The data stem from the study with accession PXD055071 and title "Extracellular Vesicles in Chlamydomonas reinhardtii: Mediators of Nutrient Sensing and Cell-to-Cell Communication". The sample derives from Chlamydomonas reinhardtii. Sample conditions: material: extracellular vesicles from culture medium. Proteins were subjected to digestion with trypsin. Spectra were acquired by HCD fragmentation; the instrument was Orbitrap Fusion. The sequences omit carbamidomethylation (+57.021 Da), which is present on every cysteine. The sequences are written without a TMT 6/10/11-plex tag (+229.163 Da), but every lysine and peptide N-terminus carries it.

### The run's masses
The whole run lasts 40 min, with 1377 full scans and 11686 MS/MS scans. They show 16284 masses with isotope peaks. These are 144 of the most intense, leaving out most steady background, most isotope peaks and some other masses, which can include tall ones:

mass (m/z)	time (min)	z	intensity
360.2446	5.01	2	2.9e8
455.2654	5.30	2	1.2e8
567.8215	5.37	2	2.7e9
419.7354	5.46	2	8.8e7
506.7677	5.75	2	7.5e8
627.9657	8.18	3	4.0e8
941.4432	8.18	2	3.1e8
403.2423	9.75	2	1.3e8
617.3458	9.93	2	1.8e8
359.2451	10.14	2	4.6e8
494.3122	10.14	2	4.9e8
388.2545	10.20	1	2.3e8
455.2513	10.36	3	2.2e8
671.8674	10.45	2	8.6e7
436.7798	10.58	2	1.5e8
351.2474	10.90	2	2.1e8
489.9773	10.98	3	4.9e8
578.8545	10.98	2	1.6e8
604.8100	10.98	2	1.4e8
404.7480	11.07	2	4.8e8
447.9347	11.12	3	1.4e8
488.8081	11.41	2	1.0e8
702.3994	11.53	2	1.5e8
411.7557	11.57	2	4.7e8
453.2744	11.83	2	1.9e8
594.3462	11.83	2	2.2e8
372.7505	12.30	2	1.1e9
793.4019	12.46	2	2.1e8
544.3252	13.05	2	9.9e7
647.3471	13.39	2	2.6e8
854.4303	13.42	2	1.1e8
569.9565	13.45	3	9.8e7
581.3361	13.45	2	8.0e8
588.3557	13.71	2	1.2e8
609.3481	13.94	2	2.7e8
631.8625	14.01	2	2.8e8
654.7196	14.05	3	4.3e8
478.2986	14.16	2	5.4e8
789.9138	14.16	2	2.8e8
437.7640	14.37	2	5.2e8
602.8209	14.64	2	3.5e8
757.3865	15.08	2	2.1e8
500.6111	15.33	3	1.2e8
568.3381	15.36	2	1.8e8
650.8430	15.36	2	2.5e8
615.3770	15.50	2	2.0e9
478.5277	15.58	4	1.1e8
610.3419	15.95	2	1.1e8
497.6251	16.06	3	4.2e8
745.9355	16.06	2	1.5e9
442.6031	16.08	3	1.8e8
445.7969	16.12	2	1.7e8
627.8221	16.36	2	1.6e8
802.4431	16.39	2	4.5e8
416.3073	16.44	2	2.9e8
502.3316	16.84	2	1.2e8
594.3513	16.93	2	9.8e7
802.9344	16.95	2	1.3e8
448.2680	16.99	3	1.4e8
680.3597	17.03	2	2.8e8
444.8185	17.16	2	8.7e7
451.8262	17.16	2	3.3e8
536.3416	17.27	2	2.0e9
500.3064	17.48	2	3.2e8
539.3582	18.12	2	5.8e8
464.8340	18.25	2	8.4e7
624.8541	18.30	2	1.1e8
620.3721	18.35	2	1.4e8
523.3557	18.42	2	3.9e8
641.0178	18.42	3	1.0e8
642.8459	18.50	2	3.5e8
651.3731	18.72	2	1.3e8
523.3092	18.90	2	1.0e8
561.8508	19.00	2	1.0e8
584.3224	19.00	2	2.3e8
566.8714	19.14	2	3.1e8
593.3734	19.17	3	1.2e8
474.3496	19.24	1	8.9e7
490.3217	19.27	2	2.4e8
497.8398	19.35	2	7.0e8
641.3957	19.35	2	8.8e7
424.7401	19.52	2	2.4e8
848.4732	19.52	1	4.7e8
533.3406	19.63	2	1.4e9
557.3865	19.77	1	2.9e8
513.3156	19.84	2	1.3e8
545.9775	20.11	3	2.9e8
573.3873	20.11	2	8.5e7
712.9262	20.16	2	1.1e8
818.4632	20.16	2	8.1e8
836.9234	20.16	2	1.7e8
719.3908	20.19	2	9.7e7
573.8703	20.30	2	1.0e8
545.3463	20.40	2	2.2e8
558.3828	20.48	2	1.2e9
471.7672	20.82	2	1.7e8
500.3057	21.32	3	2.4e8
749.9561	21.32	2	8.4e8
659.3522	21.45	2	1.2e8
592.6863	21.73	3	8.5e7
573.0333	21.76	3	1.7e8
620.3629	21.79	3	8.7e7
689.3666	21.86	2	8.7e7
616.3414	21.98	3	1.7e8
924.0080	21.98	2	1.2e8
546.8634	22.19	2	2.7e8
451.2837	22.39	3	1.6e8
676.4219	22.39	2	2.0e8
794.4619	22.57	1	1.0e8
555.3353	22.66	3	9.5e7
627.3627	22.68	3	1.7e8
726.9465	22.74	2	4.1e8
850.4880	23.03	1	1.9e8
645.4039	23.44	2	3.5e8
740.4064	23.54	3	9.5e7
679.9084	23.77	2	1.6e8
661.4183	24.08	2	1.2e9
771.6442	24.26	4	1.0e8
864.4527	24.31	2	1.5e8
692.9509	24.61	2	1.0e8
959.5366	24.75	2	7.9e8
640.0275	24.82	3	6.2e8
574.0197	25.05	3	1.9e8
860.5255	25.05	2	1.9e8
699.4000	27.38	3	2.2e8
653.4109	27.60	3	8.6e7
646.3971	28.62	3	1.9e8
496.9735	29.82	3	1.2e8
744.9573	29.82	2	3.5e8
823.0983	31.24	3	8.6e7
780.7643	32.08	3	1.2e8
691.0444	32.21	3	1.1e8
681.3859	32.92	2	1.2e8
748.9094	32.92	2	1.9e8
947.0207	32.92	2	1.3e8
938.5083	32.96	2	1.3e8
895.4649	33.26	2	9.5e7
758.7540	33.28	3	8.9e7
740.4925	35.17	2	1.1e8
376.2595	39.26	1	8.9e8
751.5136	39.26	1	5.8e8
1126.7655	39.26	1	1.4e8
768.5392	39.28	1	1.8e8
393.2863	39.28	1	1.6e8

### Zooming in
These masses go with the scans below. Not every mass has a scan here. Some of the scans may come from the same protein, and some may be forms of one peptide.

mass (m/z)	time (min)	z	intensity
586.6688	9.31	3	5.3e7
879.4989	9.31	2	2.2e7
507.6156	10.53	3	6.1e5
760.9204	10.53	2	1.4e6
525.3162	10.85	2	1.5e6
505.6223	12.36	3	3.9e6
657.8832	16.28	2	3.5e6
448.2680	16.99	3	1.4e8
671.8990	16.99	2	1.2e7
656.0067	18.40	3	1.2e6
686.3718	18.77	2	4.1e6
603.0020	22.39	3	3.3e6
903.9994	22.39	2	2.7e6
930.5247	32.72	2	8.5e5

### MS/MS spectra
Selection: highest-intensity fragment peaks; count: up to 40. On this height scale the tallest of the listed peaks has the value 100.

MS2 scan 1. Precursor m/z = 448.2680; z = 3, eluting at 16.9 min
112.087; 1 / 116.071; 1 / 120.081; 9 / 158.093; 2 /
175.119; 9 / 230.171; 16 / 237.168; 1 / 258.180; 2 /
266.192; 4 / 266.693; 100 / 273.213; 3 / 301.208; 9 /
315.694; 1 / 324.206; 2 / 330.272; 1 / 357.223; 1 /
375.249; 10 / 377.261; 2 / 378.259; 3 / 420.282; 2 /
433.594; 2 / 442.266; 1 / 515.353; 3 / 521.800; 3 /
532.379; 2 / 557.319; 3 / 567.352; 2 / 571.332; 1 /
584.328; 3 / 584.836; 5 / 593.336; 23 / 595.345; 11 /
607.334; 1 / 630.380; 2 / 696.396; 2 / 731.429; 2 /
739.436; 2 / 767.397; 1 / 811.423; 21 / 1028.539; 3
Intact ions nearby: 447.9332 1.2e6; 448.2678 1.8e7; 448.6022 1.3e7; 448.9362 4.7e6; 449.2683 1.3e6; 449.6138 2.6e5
Labelled peaks: 175.119 y(1) +R; 532.379 y(2) +K; 266.693 y(2)²⁺; 324.206 y(3)²⁺ +D; 521.800 y(6)²⁺ +FFT; 301.208 b(1) +A; 595.345 b(3) +FF; 696.396 b(4) +T; 811.423 b(5) +D; 158.093 y(1)-NH3; 515.353 y(2)-NH3; 258.180 y(2)-NH3²⁺; 630.380 y(3)-NH3; 315.694 y(3)-NH3²⁺; 731.429 y(4)-NH3; 273.213 a(1); 420.282 a(2); 567.352 a(3); 442.266 precursor-H2O³⁺; 112.087 immonium R-NH3; 120.081 immonium F; 230.171 whole tag
Plausible peptides: {"AFFTDKR": "98%"}
Source protein: Uncharacterized protein (CHLRE_07g349200v5, A0A2K3DL49)

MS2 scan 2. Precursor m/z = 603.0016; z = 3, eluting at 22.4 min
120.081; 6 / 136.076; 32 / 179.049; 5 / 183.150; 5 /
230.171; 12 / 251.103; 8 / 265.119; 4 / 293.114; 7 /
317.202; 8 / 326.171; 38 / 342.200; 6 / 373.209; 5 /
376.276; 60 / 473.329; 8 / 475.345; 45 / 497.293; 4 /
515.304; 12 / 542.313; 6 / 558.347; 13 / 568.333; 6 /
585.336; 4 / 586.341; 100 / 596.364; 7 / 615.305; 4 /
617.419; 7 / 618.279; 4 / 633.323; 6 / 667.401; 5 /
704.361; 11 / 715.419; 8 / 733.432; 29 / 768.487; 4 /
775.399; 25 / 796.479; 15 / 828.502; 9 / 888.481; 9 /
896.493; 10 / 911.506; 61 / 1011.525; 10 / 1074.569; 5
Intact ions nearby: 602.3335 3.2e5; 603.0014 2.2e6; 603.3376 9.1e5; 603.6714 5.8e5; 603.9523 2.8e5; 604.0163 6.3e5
Labelled peaks: 376.276 y(1) +K; 475.345 y(2) +V; 733.432 y(4) +EE; 896.493 y(5) +Y; 1011.525 y(6) +D; 317.202 b(1) +S; 515.304 b(3) +PT; 586.341 b(4) +A; 796.479 b(6) +PL; 911.506 b(7) +D; 1074.569 b(8) +Y; 715.419 y(4)-H2O; 497.293 b(3)-H2O; 568.333 b(4)-H2O; 558.347 a(4); 768.487 a(6); 265.119 internal-YE-CO; 293.114 internal-YE; 326.171 internal-PLD; 618.279 internal-PLDYE; 136.076 immonium Y; 230.171 whole tag
Plausible peptides: {"SPTAPLDYEEVK": "99%"}
Source protein: formate C-acetyltransferase (pfl, Q1RS83)

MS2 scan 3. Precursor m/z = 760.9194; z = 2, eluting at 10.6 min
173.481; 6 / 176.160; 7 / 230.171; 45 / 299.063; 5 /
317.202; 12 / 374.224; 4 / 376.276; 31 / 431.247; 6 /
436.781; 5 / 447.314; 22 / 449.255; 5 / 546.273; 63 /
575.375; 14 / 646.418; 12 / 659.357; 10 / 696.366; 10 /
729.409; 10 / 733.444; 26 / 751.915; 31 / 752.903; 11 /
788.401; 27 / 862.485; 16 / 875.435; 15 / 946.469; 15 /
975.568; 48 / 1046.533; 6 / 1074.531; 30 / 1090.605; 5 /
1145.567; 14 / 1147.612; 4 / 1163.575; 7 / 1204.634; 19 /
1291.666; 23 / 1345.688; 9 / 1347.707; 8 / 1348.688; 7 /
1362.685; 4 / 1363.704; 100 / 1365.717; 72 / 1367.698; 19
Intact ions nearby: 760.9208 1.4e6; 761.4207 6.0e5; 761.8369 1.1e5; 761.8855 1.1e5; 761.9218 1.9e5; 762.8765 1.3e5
Labelled peaks: 376.276 y(1) +K; 447.314 y(2) +A; 575.375 y(3) +Q; 646.418 y(4) +A; 733.444 y(5) +S; 862.485 y(6) +E; 975.568 y(7) +L; 1090.605 y(8) +D; 1147.612 y(9) +G; 1204.634 y(10) +G; 317.202 b(1) +S; 374.224 b(2) +G; 431.247 b(3) +G; 546.273 b(4) +D; 659.357 b(5) +L; 788.401 b(6) +E; 875.435 b(7) +S; 946.469 b(8) +A; 1074.531 b(9) +Q; 1145.567 b(10) +A; 1046.533 a(9); 751.915 precursor-H2O²⁺; 230.171 whole tag
Plausible peptides: {"SGGDLESAQAK": "99%"}
Source protein: ATP citrate synthase (CHLRE_02g088600v5, A0A2K3E135)

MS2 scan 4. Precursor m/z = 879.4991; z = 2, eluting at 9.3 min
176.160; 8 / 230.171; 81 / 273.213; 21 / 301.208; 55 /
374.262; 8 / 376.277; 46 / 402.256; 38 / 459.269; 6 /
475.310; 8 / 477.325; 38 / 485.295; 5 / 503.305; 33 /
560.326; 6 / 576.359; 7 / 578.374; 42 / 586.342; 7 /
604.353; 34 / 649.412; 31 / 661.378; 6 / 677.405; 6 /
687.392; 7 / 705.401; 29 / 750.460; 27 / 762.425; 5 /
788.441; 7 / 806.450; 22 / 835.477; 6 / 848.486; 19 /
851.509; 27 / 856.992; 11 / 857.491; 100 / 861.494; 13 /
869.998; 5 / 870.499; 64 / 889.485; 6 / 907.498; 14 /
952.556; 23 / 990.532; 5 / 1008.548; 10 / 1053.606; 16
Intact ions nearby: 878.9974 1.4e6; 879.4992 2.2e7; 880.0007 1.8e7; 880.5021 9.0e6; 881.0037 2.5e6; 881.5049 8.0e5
Labelled peaks: 376.277 y(1) +K; 477.325 y(2) +T; 578.374 y(3) +T; 649.412 y(4) +A; 750.460 y(5) +T; 851.509 y(6) +T; 952.556 y(7) +T; 1053.606 y(8) +T; 301.208 b(1) +A; 402.256 b(2) +T; 503.305 b(3) +T; 604.353 b(4) +T; 705.401 b(5) +T; 806.450 b(6) +T; 907.498 b(7) +T; 1008.548 b(8) +T; 485.295 b(3)-H2O; 586.342 b(4)-H2O; 687.392 b(5)-H2O; 788.441 b(6)-H2O; 889.485 b(7)-H2O; 990.532 b(8)-H2O; 273.213 a(1); 374.262 a(2); 475.310 a(3); 576.359 a(4); 677.405 a(5); 870.499 precursor-H2O²⁺; 230.171 whole tag
Plausible peptides: {"ATTTTTTTTATTK": "99%"}
Source protein: Uncharacterized protein (CHLRE_07g349200v5, A0A2K3DL49)

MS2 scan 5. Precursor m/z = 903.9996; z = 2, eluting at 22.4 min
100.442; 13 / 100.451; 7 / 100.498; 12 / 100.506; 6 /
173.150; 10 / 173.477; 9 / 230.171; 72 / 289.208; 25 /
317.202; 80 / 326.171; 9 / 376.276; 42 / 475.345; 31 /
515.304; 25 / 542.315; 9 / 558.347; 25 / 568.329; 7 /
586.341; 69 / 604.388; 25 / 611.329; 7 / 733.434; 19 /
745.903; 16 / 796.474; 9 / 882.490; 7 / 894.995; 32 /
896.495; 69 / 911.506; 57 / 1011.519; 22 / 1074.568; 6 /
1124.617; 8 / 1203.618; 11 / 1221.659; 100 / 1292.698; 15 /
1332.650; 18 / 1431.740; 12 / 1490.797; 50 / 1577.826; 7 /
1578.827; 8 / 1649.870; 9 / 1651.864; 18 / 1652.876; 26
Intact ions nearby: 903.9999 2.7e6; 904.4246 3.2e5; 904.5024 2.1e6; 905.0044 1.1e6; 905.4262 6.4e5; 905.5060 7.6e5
Same neutral mass as scan 2, in a different charge state and at about the same time. The peaks in common include that scan's b(6), b(7), b(8), y(1), y(2), y(4), y(5) and y(6).
Labelled peaks: 376.276 y(1) +K; 475.345 y(2) +V; 604.388 y(3) +E; 733.434 y(4) +E; 896.495 y(5) +Y; 1011.519 y(6) +D; 1221.659 y(8) +PL; 611.329 y(8)²⁺; 1292.698 y(9) +A; 1490.797 y(11) +PT; 745.903 y(11)²⁺; 317.202 b(1) +S; 515.304 b(3) +PT; 586.341 b(4) +A; 796.474 b(6) +PL; 911.506 b(7) +D; 1074.568 b(8) +Y; 1203.618 b(9) +E; 1332.650 b(10) +E; 568.329 b(4)-H2O; 289.208 a(1); 558.347 a(4); 894.995 precursor-H2O²⁺; 326.171 internal-PLD; 230.171 whole tag
Plausible peptides: {"SPTAPLDYEEVK": "99%"}
Source protein: formate C-acetyltransferase (pfl, Q1RS83)

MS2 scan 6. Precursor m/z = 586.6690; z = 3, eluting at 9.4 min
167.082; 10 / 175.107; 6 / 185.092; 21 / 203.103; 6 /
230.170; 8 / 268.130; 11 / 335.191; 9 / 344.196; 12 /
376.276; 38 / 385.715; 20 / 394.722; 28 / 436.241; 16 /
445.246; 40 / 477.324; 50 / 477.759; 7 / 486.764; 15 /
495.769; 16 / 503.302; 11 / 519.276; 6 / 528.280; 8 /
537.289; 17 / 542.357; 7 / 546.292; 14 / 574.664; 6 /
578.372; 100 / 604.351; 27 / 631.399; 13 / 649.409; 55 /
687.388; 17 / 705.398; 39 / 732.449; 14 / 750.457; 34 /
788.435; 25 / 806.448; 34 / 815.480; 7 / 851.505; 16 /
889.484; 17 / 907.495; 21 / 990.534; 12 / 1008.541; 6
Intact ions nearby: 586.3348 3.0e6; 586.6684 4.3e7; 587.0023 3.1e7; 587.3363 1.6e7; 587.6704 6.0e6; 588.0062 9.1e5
Same neutral mass as scan 4, at another charge and at about the same time. Recurring here: scan 4's b(7), b(8), y(1), y(2), y(3), y(4), y(5) and y(6).
Labelled peaks: 376.276 y(1) +K; 477.324 y(2) +T; 578.372 y(3) +T; 649.409 y(4) +A; 750.457 y(5) +T; 851.505 y(6) +T; 503.302 b(3) +ATT; 604.351 b(4) +T; 705.398 b(5) +T; 806.448 b(6) +T; 907.495 b(7) +T; 1008.541 b(8) +T; 631.399 y(4)-H2O; 732.449 y(5)-H2O; 687.388 b(5)-H2O; 788.435 b(6)-H2O; 889.484 b(7)-H2O; 990.534 b(8)-H2O; 175.107 internal-TT-CO; 185.092 internal-TT-H2O; 203.103 internal-TT; 230.170 whole tag
Plausible peptides: {"ATTTTTTTTATTK": "99%"}
Source protein: Uncharacterized protein (CHLRE_07g349200v5, A0A2K3DL49)

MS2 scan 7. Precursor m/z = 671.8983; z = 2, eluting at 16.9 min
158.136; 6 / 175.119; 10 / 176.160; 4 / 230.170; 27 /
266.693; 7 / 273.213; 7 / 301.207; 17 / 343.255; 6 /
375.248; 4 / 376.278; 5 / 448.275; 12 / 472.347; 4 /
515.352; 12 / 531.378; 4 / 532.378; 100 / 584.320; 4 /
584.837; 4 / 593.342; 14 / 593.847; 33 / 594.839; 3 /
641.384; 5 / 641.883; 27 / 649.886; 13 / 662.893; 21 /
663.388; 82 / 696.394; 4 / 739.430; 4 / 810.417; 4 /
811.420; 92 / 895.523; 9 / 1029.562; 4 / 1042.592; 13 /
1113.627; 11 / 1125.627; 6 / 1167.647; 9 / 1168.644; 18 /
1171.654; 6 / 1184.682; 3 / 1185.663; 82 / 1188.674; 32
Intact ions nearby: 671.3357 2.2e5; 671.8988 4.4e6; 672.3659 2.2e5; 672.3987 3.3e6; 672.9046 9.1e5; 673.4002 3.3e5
Same neutral mass as scan 1, in a different charge state and at about the same time. The peaks in common include scan 1's b(1), b(4), b(5), y(1) and y(2).
Labelled peaks: 175.119 y(1) +R; 532.378 y(2) +K; 895.523 y(5) +FTD; 1042.592 y(6) +F; 301.207 b(1) +A; 448.275 b(2) +F; 696.394 b(4) +FT; 811.420 b(5) +D; 584.837 b(6)²⁺ +K; 515.352 y(2)-NH3; 273.213 a(1); 662.893 precursor-H2O²⁺; 663.388 precursor-NH3²⁺; 230.170 whole tag
Plausible peptides: {"AFFTDKR": "95%"}
Source protein: Uncharacterized protein (CHLRE_07g349200v5, A0A2K3DL49)

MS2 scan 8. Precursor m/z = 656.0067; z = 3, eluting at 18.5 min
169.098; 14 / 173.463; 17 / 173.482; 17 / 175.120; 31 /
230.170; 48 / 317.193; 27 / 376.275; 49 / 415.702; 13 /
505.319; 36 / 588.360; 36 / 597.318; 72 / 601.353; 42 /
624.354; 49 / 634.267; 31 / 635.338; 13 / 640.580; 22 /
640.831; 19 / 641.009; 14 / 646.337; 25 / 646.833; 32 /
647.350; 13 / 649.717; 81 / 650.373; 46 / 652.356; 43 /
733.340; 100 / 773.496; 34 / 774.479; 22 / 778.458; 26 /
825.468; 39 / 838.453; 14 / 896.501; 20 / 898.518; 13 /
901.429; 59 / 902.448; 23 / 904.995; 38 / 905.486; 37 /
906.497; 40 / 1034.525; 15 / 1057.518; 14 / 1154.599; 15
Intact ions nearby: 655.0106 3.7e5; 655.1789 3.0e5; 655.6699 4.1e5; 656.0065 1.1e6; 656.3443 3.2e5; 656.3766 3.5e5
Labelled peaks: 376.275 y(1) +K; 505.319 y(2) +E; 652.356 y(3) +M(ox); 838.453 y(5) +SV; 634.267 b(3) +DCE; 733.340 b(4) +V; 901.429 b(6) +PA; 1057.518 b(8) +VG; 230.170 whole tag
Plausible peptides: {"DCEVPAVGASVM(ox)EK": "99%"}
Source protein: Uncharacterized protein (CHLRE_10g428650v5, A0A2K3D9N8)

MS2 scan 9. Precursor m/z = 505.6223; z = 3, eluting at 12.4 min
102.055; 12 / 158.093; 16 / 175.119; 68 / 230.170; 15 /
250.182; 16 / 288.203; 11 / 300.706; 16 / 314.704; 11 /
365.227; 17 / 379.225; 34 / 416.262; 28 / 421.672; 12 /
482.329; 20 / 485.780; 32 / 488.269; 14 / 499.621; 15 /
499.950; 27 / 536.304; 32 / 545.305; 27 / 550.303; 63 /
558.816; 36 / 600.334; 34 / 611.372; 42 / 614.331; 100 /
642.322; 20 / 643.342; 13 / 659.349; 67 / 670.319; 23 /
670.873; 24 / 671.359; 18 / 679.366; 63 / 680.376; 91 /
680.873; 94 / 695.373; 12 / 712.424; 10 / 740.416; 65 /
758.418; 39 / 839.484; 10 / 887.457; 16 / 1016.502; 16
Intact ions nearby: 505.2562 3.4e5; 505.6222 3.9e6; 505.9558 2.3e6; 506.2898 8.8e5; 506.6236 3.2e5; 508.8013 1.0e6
Labelled peaks: 175.119 y(1) +R; 288.203 y(2) +I; 416.262 y(3) +Q; 545.305 y(4) +E; 659.349 y(5) +N; 758.418 y(6) +V; 887.457 y(7) +E; 1016.502 y(8) +E; 250.182 b(2)²⁺ +LR; 314.704 b(3)²⁺ +E; 379.225 b(4)²⁺ +E; 485.780 b(6)²⁺ +VN; 550.303 b(7)²⁺ +E; 614.331 b(8)²⁺ +Q; 670.873 b(9)²⁺ +I; 158.093 y(1)-NH3; 642.322 y(5)-NH3; 482.329 b(2)-NH3; 611.372 b(3)-NH3; 740.416 b(4)-NH3; 839.484 b(5)-NH3; 499.621 precursor-H2O³⁺; 499.950 precursor-NH3³⁺; 102.055 immonium E; 230.170 whole tag
Plausible peptides: {"LREEVNEQIR": "99%"}
Source protein: formate C-acetyltransferase (pfl, Q1RS83)

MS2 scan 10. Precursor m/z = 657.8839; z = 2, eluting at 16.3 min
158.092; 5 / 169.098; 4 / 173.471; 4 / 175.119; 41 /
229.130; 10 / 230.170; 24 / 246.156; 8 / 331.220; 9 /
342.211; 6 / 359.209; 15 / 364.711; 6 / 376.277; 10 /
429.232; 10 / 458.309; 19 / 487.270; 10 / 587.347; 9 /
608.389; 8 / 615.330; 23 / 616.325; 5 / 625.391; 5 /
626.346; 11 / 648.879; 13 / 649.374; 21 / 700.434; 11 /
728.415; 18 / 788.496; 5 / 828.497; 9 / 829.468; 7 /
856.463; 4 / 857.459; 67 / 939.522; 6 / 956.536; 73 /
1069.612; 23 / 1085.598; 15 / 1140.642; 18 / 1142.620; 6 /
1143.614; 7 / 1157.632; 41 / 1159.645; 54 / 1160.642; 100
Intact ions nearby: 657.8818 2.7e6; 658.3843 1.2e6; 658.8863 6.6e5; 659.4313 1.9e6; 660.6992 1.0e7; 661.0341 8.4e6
Labelled peaks: 175.119 y(1) +R; 246.156 y(2) +A; 458.309 y(4) +VI; 587.347 y(5) +E; 700.434 y(6) +L; 828.497 y(7) +Q; 359.209 b(1) +E; 487.270 b(2) +Q; 615.330 b(3) +Q; 728.415 b(4) +L; 857.459 b(5) +E; 956.536 b(6) +V; 1069.612 b(7) +I; 1140.642 b(8) +A; 158.092 y(1)-NH3; 229.130 y(2)-NH3; 342.211 y(3)-NH3; 939.522 y(8)-NH3; 331.220 a(1); 829.468 a(5); 648.879 precursor-H2O²⁺; 649.374 precursor-NH3²⁺; 230.170 whole tag
Plausible peptides: {"EQQLEVIAR": "99%"}
Source protein: formate C-acetyltransferase (pfl, Q1RS83)

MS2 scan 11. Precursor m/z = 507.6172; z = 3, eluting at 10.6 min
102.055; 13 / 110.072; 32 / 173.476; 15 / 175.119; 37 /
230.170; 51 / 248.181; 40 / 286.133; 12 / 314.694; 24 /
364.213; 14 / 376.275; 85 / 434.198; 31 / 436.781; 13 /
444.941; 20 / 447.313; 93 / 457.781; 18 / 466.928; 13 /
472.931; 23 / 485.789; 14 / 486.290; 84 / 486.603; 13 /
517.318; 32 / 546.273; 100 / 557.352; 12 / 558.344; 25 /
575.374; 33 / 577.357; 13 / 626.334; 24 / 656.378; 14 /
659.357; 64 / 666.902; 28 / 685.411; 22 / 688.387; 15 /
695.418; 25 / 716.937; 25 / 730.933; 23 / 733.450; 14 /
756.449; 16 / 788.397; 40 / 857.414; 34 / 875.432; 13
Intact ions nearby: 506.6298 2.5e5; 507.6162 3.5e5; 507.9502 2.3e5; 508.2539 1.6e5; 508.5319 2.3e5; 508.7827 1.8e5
The same neutral mass as scan 3, at another charge and at about the same time. Shared peaks include scan 3's b(4), b(5), b(6), b(7), y(1), y(2) and y(3).
Labelled peaks: 376.275 y(1) +K; 447.313 y(2) +A; 575.374 y(3) +Q; 546.273 b(4); 659.357 b(5) +L; 788.397 b(6) +E; 875.432 b(7) +S; 558.344 y(3)-NH3; 857.414 b(7)-H2O; 102.055 immonium E; 230.170 whole tag
Plausible peptides: {"SGGDLESAQAK": "99%"}
Source protein: ATP citrate synthase (CHLRE_02g088600v5, A0A2K3E135)

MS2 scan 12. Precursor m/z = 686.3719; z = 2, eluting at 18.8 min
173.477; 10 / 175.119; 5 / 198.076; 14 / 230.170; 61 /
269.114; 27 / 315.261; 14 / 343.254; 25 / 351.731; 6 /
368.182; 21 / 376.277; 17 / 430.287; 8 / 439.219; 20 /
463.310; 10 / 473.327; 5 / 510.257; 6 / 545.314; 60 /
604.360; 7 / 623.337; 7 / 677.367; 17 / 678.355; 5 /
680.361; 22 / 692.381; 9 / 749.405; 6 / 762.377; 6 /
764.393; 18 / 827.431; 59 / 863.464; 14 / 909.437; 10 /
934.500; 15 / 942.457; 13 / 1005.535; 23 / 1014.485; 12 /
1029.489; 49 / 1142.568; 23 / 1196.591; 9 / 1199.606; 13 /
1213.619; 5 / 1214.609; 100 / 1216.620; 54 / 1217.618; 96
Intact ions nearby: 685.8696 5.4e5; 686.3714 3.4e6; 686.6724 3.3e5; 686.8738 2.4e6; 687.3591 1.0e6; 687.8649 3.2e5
Labelled peaks: 376.277 y(1) +K; 463.310 y(2) +S; 623.337 y(3) +C; 680.361 y(4) +G; 827.431 y(5) +F; 942.457 y(6) +D; 1029.489 y(7) +S; 343.254 b(1) +L; 430.287 b(2) +S; 545.314 b(3) +D; 692.381 b(4) +F; 749.405 b(5) +G; 909.437 b(6) +C; 315.261 a(1); 677.367 precursor-H2O²⁺; 230.170 whole tag
Plausible peptides: {"LSDFGCSK": "99%"}
Source protein: Uncharacterized protein (CHLRE_10g428650v5, A0A2K3D9N8)

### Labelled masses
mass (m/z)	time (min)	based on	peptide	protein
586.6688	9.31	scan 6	ATTTTTTTTATTK	Uncharacterized protein (A0A2K3DL49)
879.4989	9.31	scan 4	ATTTTTTTTATTK	Uncharacterized protein (A0A2K3DL49)
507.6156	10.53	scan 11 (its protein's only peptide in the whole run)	SGGDLESAQAK	ATP citrate synthase (A0A2K3E135) (rests on one peptide)
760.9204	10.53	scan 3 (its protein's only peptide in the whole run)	SGGDLESAQAK	ATP citrate synthase (A0A2K3E135) (rests on one peptide)
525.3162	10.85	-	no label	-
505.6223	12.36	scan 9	LREEVNEQIR	pfl
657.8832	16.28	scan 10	EQQLEVIAR	pfl
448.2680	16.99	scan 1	AFFTDKR	Uncharacterized protein (A0A2K3DL49)
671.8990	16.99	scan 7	AFFTDKR	Uncharacterized protein (A0A2K3DL49)
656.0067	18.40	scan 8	DCEVPAVGASVM(ox)EK	Uncharacterized protein (A0A2K3D9N8)
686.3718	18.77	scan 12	LSDFGCSK	Uncharacterized protein (A0A2K3D9N8)
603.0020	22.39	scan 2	SPTAPLDYEEVK	pfl
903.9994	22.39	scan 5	SPTAPLDYEEVK	pfl
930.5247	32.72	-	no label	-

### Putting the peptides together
- Scans 1, 4, 6 and 7: 2 peptides of Uncharacterized protein (CHLRE_07g349200v5, A0A2K3DL49). These scans cover residues 35-41 and 139-151 of its 152 residues.
- Scans 2, 5, 9 and 10: 3 peptides of formate C-acetyltransferase (pfl, Q1RS83). These scans cover residues 315-324, 562-573 and 838-846 of its 852 residues.
- Scans 8 and 12: 2 peptides of Uncharacterized protein (CHLRE_10g428650v5, A0A2K3D9N8). These scans cover residues 145-158 and 351-358 of its 728 residues.